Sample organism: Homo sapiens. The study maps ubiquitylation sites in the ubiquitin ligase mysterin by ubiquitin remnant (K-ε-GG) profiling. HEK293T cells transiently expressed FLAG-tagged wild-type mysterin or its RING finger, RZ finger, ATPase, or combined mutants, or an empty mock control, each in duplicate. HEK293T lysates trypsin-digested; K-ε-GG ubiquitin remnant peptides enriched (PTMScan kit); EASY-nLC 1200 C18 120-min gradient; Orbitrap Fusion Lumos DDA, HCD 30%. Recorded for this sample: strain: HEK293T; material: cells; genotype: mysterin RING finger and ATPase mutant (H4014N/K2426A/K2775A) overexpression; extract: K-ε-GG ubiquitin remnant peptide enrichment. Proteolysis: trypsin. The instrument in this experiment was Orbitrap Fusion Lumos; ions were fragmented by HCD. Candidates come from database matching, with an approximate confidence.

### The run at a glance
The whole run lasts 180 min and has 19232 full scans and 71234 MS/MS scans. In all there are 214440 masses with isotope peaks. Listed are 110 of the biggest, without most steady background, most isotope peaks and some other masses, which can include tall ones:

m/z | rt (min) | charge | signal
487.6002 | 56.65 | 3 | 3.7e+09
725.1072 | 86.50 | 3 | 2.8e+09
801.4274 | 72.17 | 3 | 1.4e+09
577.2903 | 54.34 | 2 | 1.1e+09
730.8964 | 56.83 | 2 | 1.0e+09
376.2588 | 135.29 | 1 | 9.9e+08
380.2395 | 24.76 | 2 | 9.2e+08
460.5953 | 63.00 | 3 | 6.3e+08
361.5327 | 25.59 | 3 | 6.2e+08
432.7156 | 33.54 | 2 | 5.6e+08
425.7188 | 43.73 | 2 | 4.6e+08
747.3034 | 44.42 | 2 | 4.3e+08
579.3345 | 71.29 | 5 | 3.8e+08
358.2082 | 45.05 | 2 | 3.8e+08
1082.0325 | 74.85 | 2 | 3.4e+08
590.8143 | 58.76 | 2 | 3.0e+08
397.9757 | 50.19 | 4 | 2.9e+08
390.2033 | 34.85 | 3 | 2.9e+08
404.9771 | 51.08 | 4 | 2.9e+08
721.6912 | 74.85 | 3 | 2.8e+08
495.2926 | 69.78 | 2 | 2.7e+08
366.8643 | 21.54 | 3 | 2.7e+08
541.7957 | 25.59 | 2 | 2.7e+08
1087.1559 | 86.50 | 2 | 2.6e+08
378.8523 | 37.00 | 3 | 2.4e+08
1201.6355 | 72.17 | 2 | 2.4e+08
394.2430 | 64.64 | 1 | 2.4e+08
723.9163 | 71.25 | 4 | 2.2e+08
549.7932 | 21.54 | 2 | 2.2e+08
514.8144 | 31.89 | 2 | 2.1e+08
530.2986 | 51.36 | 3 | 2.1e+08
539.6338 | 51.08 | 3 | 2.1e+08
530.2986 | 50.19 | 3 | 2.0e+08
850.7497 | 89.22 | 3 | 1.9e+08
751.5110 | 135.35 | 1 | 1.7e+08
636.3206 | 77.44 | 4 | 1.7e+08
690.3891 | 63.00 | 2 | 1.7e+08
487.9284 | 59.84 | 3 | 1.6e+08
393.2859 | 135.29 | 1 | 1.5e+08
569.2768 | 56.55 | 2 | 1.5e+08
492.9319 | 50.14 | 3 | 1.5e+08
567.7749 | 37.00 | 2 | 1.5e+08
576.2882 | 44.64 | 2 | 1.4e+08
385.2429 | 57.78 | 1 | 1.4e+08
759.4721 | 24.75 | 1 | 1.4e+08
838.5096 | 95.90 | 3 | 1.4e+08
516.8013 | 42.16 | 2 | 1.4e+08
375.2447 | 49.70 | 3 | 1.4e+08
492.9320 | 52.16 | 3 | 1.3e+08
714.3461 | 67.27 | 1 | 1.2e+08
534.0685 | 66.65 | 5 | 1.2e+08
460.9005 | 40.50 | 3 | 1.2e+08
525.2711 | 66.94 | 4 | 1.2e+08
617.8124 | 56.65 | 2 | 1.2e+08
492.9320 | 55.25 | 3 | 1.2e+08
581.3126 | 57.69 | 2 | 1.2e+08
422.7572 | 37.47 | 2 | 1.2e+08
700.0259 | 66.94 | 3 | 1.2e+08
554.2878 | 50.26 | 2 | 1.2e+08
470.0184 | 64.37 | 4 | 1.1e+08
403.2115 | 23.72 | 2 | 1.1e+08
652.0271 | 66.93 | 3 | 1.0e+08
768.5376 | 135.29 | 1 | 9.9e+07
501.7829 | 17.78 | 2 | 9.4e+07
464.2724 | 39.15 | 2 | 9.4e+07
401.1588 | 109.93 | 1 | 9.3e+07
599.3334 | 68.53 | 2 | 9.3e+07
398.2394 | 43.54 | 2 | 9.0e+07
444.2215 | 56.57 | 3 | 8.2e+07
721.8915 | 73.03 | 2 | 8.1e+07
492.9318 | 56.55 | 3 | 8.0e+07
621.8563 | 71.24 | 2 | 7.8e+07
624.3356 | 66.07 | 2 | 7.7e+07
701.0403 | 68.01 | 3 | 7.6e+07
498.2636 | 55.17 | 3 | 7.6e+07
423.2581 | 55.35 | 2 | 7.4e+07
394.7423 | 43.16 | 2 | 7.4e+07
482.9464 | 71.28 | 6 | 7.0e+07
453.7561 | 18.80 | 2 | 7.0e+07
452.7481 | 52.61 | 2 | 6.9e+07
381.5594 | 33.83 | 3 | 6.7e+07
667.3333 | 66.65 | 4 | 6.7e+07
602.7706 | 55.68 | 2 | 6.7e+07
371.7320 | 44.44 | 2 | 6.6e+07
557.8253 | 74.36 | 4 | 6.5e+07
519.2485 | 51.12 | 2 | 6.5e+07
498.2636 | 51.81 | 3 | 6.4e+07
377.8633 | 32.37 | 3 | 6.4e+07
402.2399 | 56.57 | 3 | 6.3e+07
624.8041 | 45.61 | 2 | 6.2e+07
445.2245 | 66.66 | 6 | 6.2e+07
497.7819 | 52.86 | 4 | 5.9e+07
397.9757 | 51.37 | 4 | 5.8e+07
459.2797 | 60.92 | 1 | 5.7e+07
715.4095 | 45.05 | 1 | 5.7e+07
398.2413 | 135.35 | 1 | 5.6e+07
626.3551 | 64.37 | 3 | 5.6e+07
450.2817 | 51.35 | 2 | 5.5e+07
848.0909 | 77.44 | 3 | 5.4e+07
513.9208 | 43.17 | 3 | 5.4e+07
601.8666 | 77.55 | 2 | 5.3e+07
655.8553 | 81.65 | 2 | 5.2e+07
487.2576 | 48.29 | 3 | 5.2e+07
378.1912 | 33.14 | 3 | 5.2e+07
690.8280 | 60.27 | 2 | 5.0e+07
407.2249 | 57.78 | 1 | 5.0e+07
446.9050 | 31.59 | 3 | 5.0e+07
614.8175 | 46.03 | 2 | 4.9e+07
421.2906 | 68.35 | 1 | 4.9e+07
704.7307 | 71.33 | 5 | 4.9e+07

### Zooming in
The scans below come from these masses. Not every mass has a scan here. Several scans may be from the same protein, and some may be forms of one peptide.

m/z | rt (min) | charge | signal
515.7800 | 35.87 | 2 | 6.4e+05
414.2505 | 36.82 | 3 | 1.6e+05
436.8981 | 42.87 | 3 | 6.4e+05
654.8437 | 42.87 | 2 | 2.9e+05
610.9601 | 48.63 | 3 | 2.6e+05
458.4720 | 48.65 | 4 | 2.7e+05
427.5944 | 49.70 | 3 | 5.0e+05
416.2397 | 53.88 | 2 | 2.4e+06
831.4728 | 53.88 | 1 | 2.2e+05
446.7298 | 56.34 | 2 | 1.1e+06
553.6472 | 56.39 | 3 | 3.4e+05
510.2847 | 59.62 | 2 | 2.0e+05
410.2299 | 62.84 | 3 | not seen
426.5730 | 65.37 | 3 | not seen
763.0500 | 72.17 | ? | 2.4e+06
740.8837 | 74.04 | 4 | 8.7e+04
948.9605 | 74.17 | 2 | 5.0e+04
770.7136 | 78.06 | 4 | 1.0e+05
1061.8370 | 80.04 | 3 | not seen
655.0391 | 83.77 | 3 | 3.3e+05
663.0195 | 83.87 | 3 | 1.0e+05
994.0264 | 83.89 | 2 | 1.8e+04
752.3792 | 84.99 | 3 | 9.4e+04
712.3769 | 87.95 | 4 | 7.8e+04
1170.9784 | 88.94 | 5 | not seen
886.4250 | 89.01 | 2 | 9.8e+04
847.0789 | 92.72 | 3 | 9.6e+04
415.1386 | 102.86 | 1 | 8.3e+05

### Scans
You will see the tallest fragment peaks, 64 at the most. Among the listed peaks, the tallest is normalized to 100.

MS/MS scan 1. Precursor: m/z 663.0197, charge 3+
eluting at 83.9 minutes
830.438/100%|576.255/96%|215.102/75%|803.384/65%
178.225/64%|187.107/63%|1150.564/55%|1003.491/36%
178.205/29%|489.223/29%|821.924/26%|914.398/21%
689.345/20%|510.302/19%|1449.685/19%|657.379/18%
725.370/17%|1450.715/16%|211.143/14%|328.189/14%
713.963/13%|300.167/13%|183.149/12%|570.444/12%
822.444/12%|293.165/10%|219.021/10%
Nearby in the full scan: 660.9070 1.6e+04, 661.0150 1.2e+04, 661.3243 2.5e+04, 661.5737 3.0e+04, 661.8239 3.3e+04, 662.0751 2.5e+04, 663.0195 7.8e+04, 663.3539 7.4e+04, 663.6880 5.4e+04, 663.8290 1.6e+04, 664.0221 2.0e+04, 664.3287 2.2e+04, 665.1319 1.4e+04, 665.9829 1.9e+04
Ranking:
1. DVLPLGK[+114.0429]FTVNLSGC[+57.0215]PR, 99%
Peak annotations:
183.149,int. LP-CO
187.107,a2+
211.143,int. LP
215.102,b2+
300.167,int. GK[+114.0429]
328.189,b3+
489.223,y4+
510.302,int. PLGK[+114.0429]
576.255,y5+
689.345,y6+
725.370,y12++
803.384,y7+
821.924,y14-NH3++
830.438,y14++
1003.491,y9+
1150.564,y10+

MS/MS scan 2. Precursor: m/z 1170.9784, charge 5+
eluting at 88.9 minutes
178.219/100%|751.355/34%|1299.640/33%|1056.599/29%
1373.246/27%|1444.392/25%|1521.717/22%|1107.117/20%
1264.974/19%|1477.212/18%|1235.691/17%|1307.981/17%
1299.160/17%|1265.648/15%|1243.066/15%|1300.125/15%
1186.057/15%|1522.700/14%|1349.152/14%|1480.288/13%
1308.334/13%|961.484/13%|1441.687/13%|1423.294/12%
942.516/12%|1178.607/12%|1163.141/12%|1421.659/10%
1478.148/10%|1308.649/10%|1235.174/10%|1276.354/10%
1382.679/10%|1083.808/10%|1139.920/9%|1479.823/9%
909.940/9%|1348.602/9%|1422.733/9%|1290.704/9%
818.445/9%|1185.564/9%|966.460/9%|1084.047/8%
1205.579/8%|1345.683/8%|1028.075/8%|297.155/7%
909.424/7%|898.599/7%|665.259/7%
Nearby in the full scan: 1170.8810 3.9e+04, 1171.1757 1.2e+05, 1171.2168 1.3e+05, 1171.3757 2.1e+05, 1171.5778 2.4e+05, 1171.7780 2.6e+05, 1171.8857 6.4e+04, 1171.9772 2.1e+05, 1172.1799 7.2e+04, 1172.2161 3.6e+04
Ranking: no reliable match

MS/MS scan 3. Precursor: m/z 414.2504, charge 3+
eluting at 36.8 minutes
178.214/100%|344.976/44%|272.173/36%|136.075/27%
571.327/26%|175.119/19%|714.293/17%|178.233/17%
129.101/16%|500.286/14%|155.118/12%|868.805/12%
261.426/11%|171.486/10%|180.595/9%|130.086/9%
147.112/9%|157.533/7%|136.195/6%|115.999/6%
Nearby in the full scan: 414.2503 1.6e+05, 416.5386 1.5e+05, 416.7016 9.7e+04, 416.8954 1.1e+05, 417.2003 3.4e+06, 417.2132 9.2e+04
Ranking:
1. KK[+114.0429]SIVAVEPR, 70%
2. K[+114.0429]KSIVAVEPR, 20%
Peak annotations (first sequence):
175.119,y1+
272.173,y2+
500.286,y4+
571.327,y5+

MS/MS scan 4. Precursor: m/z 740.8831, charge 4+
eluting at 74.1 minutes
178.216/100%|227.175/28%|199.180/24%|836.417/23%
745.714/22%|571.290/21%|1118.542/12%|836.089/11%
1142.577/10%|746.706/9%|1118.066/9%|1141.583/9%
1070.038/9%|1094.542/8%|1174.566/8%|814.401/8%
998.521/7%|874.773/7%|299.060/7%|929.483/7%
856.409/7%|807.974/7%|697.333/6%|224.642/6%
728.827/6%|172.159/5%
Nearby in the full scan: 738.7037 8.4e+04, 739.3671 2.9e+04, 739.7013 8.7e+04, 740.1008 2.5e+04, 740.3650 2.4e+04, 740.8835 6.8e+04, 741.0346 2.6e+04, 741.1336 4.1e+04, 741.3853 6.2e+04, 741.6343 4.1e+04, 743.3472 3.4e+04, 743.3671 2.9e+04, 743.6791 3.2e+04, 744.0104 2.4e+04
Ranking: unassigned

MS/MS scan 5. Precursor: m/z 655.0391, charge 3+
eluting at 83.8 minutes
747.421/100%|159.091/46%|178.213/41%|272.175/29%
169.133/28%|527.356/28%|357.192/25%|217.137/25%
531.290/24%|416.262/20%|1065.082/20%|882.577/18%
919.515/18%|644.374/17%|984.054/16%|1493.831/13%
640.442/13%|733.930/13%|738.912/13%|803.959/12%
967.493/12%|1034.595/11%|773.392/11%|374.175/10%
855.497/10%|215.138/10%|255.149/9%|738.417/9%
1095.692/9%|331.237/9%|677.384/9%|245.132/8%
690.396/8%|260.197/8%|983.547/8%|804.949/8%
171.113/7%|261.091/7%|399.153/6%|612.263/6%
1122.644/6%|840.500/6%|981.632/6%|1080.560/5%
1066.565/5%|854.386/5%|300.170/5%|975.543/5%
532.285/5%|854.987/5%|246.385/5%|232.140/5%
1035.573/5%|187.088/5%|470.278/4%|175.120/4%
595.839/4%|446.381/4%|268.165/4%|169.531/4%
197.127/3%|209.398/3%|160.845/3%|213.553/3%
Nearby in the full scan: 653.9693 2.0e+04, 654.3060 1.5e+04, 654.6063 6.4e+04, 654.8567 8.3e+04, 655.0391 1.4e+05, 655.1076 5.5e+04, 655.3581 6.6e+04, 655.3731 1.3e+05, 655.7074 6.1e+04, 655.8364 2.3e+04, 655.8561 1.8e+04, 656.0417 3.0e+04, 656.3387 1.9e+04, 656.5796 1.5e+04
Ranking:
1. GIWIPDGENVK[+114.0429]IPVAIK, 99%
Peak annotations:
159.091,imm. W
171.113,b2+
260.197,y2+
268.165,int. PVA
331.237,y3+
357.192,b3+
399.153,int. PDGE
470.278,b4+
527.356,y5+
612.263,int. PDGENV
640.442,y6+
738.417,y13-H2O++
738.912,y13-NH3++
747.421,y13++
803.959,y14++
882.577,y7+
981.632,y8+
1095.692,y9+
1493.831,y13+

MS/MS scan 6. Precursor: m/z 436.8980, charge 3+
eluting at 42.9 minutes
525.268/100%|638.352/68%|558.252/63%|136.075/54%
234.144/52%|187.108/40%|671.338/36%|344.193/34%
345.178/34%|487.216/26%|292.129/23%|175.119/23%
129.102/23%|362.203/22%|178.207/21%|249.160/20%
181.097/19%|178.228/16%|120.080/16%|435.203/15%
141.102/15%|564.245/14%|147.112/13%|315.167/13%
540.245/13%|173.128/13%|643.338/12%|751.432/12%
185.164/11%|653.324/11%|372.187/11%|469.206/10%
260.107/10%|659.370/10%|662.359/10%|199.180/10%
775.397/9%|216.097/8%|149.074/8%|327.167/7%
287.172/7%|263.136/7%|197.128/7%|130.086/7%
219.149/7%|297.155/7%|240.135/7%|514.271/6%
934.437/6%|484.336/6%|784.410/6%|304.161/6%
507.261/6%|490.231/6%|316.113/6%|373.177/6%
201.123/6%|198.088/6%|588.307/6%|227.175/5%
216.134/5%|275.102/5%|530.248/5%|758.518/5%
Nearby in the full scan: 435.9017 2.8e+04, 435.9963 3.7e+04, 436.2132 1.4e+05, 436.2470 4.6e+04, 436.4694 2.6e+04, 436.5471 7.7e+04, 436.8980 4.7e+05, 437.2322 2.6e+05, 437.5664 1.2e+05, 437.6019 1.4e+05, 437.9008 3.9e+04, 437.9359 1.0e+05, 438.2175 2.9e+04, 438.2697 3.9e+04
Ranking:
1. K[+114.0429]EDALLYQSK, 99%
Peak annotations:
129.102,y1-H2O+
130.086,y1-NH3+
136.075,imm. Y
147.112,y1+
198.088,int. QS-H2O
199.180,int. LL-CO
216.097,int. QS
216.134,y2-H2O+
227.175,int. LL
234.144,y2+
263.136,y4++
292.129,int. YQ
316.113,int. EDA
327.167,b5-H2O++
344.193,a2+
345.178,y3-NH3+
362.203,y3+
372.187,b2+
469.206,b3-H2O+
487.216,b3+
507.261,y4-H2O+
525.268,y4+
540.245,b4-H2O+
558.252,b4+
638.352,y5+
643.338,a5+
653.324,b5-H2O+
671.338,b5+
751.432,y6+
784.410,b6+

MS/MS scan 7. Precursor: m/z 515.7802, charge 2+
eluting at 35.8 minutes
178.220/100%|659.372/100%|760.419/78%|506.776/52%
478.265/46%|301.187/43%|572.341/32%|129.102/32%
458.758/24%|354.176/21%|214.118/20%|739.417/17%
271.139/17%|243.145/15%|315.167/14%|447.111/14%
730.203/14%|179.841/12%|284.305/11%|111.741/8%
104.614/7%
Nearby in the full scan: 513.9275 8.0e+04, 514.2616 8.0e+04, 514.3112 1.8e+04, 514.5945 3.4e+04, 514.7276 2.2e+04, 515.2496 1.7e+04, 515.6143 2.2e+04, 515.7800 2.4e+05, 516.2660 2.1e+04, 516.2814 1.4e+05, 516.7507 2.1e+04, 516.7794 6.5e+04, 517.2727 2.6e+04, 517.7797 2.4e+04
Ranking: no peptide assigned

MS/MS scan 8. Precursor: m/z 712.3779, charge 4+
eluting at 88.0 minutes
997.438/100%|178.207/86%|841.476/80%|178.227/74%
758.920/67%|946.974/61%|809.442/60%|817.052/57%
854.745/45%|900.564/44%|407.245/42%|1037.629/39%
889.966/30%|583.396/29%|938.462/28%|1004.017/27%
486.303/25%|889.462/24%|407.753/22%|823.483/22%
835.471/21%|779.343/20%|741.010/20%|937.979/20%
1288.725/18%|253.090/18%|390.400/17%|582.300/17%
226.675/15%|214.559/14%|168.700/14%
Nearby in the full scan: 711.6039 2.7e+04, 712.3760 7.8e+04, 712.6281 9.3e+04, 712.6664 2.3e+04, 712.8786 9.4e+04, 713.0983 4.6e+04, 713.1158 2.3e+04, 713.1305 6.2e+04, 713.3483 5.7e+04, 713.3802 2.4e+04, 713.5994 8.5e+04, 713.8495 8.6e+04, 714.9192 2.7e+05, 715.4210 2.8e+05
Ranking:
1. TPK[+114.0429]LSSIIDC[+57.0215]TGTASYHGFLPVLVR, 90%
Peak annotations:
583.396,y5+
758.920,y14++
809.442,y15++
841.476,b7+
889.462,y16++
889.966,y16++ M+1
900.564,y8+
937.979,y17-H2O++
938.462,y17-NH3++
946.974,y17++
1037.629,y9+

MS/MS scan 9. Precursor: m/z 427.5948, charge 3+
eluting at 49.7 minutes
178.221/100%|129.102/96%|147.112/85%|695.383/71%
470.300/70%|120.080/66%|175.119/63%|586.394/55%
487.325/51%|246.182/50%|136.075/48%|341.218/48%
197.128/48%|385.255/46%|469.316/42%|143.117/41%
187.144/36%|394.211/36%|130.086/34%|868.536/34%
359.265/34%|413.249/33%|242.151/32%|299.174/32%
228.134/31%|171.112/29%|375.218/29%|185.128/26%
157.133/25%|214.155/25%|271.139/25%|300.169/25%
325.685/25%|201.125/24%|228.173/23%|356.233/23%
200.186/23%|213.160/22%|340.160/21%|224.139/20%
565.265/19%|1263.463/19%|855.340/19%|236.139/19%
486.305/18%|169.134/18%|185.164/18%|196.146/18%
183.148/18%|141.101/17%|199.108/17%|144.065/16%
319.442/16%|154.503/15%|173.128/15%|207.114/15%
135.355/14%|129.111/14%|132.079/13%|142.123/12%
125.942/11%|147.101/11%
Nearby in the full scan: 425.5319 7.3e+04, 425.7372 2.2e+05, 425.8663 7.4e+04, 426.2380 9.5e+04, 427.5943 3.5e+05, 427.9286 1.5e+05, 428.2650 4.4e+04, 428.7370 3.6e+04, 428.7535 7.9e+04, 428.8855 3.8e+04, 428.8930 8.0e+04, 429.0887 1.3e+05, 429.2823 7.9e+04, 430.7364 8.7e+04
Ranking:
1. IK[+114.0429]GPNAVQLVK, 99%
Peak annotations:
129.102,y1-H2O+
130.086,y1-NH3+
147.112,y1+
228.173,y2-H2O+
246.182,y2+
299.174,int. AVQ
340.160,int. GPNA
341.218,int. VQL
356.233,b2+
359.265,y3+
385.255,a3+
413.249,b3+
469.316,y4-H2O+
470.300,y4-NH3+
487.325,y4+
586.394,y5+
695.383,b6+
868.536,y8+

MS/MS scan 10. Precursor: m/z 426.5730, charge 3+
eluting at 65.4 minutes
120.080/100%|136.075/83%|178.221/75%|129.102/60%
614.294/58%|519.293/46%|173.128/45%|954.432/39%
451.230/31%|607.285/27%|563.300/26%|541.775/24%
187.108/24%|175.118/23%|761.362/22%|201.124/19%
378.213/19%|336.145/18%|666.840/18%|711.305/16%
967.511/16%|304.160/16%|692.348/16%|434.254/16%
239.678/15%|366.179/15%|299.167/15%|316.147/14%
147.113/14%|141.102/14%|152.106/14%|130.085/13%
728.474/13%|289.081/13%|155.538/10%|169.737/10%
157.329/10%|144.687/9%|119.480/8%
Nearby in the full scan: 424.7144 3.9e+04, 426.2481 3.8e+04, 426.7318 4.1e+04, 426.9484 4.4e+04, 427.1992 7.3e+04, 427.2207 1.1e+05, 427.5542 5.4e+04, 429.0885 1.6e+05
Ranking: no confident match

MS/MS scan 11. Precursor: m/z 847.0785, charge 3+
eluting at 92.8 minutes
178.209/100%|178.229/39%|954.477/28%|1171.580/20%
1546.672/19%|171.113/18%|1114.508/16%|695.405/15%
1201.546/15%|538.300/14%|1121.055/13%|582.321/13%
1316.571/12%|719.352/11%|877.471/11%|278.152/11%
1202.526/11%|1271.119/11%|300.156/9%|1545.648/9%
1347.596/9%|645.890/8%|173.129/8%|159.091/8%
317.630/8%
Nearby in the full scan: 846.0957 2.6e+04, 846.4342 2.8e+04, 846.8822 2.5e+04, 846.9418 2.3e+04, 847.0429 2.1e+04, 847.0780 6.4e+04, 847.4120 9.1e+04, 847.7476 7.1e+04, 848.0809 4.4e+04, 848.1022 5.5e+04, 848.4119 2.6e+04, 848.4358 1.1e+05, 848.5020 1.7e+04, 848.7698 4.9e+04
Ranking:
1. GLEPEK[+114.0429]IIGATDSC[+57.0215]GDLMFLMK, 90%
Peak annotations:
171.113,b2+
278.152,y2+
300.156,b3+
538.300,y4+
582.321,int. PEK[+114.0429]I
695.405,int. PEK[+114.0429]II
954.477,y8+
1114.508,y9+
1201.546,y10+
1316.571,y11+
1545.648,y14+

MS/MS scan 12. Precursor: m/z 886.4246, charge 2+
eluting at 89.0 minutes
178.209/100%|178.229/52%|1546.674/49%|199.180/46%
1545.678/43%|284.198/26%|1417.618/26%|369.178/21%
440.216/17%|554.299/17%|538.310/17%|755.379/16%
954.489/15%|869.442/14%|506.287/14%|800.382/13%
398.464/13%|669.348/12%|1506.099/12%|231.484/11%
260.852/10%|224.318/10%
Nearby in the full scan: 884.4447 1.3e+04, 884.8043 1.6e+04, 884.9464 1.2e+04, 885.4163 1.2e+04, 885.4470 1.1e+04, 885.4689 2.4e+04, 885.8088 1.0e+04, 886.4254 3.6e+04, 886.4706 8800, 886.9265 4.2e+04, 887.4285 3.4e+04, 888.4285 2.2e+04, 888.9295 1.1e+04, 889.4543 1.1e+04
Relative to scan 11, this peptide measures about 767.38 Da lighter. Recurring here: that scan's y4+, y8+ and y14+.
Ranking:
1. IIGATDSC[+57.0215]GDLMFLMK, 90%
Peak annotations:
199.180,a2+
284.198,b3+
538.310,y4+
669.348,y5+
954.489,y8+
1417.618,y12+
1545.678,y14+
1546.674,y14+ M+1

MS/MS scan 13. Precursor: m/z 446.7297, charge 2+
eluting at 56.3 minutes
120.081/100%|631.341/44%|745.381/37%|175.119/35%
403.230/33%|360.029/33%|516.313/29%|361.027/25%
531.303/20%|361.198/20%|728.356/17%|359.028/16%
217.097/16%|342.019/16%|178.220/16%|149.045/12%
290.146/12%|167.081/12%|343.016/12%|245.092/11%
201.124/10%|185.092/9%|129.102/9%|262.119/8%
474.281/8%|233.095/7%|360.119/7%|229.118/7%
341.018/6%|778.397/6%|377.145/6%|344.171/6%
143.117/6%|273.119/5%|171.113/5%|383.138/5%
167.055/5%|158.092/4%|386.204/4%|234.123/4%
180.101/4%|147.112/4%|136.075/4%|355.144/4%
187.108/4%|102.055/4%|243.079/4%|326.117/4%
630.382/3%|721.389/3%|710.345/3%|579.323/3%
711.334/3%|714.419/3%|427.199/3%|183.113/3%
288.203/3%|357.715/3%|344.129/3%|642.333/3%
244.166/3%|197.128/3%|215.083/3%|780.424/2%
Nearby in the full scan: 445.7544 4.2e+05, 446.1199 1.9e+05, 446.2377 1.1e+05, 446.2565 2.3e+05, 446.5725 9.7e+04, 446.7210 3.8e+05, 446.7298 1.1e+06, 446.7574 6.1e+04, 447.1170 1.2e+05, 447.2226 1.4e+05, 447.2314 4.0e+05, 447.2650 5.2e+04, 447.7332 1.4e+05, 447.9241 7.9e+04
Ranking:
1. NFDLEVR, 40%
Peak annotations:
102.055,imm. E
120.081,imm. F
158.092,y1-NH3+
175.119,y1+
201.124,int. DL-CO
229.118,int. DL
234.123,a2+
245.092,b2-NH3+
262.119,b2+
360.119,b3-NH3+
377.145,b3+
386.204,y3-NH3+
403.230,y3+
516.313,y4+
631.341,y5+

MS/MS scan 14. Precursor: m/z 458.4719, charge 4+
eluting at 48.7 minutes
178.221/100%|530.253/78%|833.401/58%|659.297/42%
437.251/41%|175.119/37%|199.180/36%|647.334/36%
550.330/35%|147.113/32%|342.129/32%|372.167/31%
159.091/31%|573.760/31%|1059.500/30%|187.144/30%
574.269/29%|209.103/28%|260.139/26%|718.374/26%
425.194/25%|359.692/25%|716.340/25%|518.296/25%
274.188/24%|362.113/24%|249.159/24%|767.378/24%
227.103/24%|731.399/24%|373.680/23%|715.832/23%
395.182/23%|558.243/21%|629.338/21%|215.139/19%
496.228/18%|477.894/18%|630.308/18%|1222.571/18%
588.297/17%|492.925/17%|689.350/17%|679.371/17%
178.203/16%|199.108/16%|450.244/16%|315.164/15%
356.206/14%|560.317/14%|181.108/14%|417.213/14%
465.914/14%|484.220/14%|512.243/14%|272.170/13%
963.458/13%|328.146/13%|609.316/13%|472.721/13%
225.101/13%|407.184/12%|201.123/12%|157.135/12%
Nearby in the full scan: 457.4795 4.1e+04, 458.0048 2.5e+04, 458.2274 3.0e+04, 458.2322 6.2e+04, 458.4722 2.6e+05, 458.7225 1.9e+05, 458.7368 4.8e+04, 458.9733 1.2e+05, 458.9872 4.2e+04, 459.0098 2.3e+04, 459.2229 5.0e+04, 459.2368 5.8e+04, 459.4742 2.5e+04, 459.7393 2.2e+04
Ranking:
1. LTWHAYPEDAENKEK, 99%
Peak annotations:
147.113,y1+
159.091,imm. W
187.144,a2+
215.139,b2+
315.164,y5-H2O++
342.129,int. PED
359.692,y6++
372.167,int. HAY
395.182,int. WHA
407.184,int. TWH-H2O
425.194,int. TWH
472.721,y8-H2O++
496.228,int. TWHA
518.296,y4+
530.253,y9++
609.316,b5+
630.308,y5-NH3+
647.334,y5+
715.832,y12++
716.340,y12++ M+1
718.374,y6+
833.401,y7+
1059.500,y9+
1222.571,y10+

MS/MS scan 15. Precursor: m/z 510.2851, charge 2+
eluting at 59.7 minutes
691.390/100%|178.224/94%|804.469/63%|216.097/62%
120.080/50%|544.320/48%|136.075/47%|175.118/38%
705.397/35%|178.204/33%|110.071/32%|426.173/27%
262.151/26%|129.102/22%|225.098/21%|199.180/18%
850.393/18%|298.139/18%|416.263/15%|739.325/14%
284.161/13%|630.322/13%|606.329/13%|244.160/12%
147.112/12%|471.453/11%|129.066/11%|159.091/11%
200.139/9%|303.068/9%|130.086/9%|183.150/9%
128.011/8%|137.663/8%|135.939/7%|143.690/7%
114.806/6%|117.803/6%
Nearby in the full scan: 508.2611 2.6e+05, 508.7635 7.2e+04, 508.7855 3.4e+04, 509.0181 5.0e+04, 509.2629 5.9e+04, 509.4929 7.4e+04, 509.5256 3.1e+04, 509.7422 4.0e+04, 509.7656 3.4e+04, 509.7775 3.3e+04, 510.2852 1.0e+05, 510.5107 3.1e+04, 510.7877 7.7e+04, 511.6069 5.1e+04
Ranking:
1. TNIFQIQR, 90%
Peak annotations:
120.080,imm. F
175.118,y1+
216.097,b2+
416.263,y3+
544.320,y4+
691.390,y5+
804.469,y6+

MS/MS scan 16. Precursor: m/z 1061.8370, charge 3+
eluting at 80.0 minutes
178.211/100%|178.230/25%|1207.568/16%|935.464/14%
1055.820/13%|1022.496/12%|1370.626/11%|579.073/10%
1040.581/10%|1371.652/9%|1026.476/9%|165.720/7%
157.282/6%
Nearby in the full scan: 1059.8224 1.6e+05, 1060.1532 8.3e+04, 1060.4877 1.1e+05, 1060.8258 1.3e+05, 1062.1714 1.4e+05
Ranking:
1. KVEPWK[+114.0429]EQFFESYYGQSSGLSLEDSK isolated at M+1, 35%
2. K[+114.0429]VEPWKEQFFESYYGQSSGLSLEDSK isolated at M+1, 25%
Peak annotations (first sequence):
935.464,y9+
1022.496,y10+
1055.820,precursor-NH3+++
1207.568,y12+
1370.626,y13+

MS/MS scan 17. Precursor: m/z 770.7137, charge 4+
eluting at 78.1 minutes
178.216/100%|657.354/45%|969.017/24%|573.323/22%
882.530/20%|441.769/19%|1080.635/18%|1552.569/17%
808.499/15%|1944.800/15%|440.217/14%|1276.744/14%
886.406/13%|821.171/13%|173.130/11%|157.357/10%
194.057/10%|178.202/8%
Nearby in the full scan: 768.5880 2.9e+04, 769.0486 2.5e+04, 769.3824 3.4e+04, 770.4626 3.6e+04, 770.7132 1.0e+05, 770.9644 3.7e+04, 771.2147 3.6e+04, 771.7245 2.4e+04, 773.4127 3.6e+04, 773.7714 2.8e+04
Ranking:
1. IK[+114.0429]GPNAVQLVKTTPLKPSPLPVIPDTIK isolated at M+1, 35%
2. IKGPNAVQLVKTTPLK[+114.0429]PSPLPVIPDTIK isolated at M+1, 15%
3. IKGPNAVQLVK[+114.0429]TTPLKPSPLPVIPDTIK isolated at M+1, 10%
Peak annotations (first sequence):
441.769,y8++
573.323,y5+
882.530,y8+
1276.744,y12+

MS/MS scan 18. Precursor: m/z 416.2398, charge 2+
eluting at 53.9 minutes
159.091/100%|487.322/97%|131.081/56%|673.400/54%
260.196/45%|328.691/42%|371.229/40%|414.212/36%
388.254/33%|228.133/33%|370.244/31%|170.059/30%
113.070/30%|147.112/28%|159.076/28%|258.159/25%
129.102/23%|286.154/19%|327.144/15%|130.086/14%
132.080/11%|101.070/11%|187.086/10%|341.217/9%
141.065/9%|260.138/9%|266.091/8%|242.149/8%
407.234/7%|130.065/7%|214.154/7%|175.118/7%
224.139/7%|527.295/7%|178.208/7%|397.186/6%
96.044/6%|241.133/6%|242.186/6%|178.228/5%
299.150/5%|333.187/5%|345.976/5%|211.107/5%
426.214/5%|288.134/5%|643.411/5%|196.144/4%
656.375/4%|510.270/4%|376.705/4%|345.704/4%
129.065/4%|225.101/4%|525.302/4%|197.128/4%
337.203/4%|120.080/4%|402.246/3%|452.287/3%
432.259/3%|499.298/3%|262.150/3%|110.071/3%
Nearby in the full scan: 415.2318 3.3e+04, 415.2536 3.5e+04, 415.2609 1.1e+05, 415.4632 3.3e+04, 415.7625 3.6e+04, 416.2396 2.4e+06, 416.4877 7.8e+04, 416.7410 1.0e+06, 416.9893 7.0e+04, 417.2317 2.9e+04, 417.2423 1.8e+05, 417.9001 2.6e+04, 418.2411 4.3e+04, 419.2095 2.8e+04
Ranking:
1. GTWVQLK, 85%
Peak annotations:
101.070,imm. Q
129.102,y1-H2O+
130.086,y1-NH3+
131.081,a2+
141.065,b2-H2O+
147.112,y1+
159.076,b2+
159.091,imm. W
214.154,int. QL-CO
228.133,int. VQ
242.149,int. QL
242.186,y2-H2O+
258.159,int. WV-CO
260.138,int. TW-CO
260.196,y2+
286.154,int. WV
288.134,int. TW
327.144,b3-H2O+
328.691,y5-NH3++
337.203,y5++
341.217,int. VQL
370.244,y3-H2O+
371.229,y3-NH3+
388.254,y3+
407.234,precursor-H2O++
414.212,int. WVQ
426.214,b4-H2O+
487.322,y4+
527.295,int. WVQL
656.375,y5-NH3+
673.400,y5+

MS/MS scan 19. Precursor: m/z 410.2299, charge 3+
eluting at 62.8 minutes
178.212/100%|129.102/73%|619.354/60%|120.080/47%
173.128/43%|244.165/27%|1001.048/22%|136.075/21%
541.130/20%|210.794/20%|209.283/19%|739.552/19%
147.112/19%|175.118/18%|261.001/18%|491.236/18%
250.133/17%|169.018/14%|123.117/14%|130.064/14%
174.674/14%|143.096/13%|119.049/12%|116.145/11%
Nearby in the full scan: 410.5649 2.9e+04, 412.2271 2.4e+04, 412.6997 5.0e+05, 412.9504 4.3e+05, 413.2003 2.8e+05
Ranking: no reliable match

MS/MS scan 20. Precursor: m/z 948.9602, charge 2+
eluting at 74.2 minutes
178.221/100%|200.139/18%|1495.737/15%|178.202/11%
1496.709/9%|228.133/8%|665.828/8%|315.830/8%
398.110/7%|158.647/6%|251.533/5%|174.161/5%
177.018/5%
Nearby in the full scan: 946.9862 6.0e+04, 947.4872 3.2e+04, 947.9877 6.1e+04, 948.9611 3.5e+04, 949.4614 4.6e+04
Ranking:
1. NLSSPFIFHEK[+114.0429]TSEF, 60%
Peak annotations:
200.139,a2+
228.133,b2+
1495.737,y11+

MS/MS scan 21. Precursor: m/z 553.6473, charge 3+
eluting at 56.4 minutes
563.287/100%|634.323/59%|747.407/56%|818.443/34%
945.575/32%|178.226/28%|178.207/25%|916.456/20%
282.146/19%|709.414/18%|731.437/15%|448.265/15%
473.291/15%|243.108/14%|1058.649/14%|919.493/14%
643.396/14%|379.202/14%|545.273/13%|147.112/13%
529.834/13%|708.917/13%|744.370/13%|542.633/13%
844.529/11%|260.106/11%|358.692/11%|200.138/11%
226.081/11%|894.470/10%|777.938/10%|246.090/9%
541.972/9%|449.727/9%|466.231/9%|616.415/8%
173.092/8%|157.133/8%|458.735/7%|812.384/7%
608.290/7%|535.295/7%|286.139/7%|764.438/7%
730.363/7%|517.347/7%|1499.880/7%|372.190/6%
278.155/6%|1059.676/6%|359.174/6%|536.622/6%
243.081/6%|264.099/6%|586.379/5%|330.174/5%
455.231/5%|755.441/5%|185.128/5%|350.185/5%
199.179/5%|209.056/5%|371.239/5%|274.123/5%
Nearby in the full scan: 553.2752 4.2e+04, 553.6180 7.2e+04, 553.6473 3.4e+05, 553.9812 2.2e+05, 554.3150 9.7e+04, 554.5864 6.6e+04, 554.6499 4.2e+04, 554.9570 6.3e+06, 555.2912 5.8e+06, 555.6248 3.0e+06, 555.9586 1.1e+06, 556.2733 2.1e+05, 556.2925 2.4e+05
Ranking:
1. NQMNLLTLDVKK[+114.0429]K, 65%
2. NQMNLLTLDVK[+114.0429]KK, 25%
3. NQMNLLTLDVKKK[+114.0429], 10%
Peak annotations (first sequence):
147.112,y1+
226.081,b2-NH3+
243.108,b2+
359.174,int. MNL
371.239,y2-H2O+
473.291,y7++
517.347,y3+
529.834,y8++
586.379,y9++
616.415,y4+
643.396,y10++
708.917,y11++
709.414,y11++ M+1
731.437,y5+
764.438,y12-NH3++
844.529,y6+
945.575,y7+
1058.649,y8+

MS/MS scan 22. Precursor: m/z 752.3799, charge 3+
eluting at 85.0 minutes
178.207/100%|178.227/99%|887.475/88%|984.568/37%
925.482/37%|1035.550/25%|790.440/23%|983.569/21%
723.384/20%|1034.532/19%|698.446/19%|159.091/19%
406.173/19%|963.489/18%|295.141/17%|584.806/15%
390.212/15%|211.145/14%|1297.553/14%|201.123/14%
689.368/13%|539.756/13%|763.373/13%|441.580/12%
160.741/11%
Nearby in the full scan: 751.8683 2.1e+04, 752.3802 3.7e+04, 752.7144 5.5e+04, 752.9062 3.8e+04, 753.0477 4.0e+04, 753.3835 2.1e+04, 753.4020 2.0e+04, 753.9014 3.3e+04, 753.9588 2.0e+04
Ranking:
1. YGGQPLFSEK[+114.0429]FPTLWSGAR, 90%
Peak annotations:
159.091,imm. W
390.212,y4+
406.173,b4+
689.368,y6+
763.373,b7+
887.475,y8+
925.482,y15++
1034.532,y9+

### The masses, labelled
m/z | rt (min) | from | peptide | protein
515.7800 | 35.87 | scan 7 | unassigned | -
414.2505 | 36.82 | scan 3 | KK[+114.0429]SIVAVEPR (site uncertain) | ZMYM4
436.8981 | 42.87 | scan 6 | K[+114.0429]EDALLYQSK | EMD
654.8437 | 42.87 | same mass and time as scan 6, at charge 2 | K[+114.0429]EDALLYQSK | EMD
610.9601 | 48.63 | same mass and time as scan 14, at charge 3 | LTWHAYPEDAENKEK | CBX5
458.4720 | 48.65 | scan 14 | LTWHAYPEDAENKEK | CBX5
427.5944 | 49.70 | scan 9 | IK[+114.0429]GPNAVQLVK | HUWE1
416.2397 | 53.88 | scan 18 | GTWVQLK | RPL21
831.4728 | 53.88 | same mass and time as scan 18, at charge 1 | GTWVQLK | RPL21
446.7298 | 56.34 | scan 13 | NFDLEVR (only a guess) | -
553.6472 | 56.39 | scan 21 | NQMNLLTLDVKK[+114.0429]K (site uncertain) | MFN1
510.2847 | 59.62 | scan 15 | TNIFQIQR | HUWE1
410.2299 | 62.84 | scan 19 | unassigned | -
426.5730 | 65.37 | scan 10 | unassigned | -
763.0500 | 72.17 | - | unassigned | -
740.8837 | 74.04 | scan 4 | unassigned | -
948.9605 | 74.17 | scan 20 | NLSSPFIFHEK[+114.0429]TSEF (uncertain) | SLC7A2, if the peptide is right
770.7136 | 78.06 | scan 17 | IK[+114.0429]GPNAVQLVKTTPLKPSPLPVIPDTIK isolated at M+1 (only a guess) | HUWE1, if the peptide is right
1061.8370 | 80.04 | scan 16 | KVEPWK[+114.0429]EQFFESYYGQSSGLSLEDSK isolated at M+1 (only a guess) | ASXL2, if the peptide is right
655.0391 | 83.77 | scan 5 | GIWIPDGENVK[+114.0429]IPVAIK | ERBB2
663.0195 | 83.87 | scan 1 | DVLPLGK[+114.0429]FTVNLSGC[+57.0215]PR | MCMBP
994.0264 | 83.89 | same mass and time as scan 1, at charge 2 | DVLPLGK[+114.0429]FTVNLSGC[+57.0215]PR | MCMBP
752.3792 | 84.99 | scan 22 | YGGQPLFSEK[+114.0429]FPTLWSGAR | HNRNPUL2
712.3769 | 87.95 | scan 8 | TPK[+114.0429]LSSIIDC[+57.0215]TGTASYHGFLPVLVR | HUWE1
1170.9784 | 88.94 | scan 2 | unassigned | -
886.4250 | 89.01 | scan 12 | IIGATDSC[+57.0215]GDLMFLMK | CBX5
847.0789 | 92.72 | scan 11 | GLEPEK[+114.0429]IIGATDSC[+57.0215]GDLMFLMK | CBX5
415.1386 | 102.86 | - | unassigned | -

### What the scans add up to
- Scans 8, 9 and 15: 3 peptides of E3 ubiquitin-protein ligase HUWE1 (HUWE1, Q7Z6Z7). These scans cover residues 340-364, 1916-1926 and 3298-3305 of its 4374 residues. Scan 17 may belong here too.
- Scans 11, 12 and 14: 3 peptides of Chromobox protein homolog 5 (CBX5, P45973). These scans cover residues 120-141 and 172-186 of its 191 residues.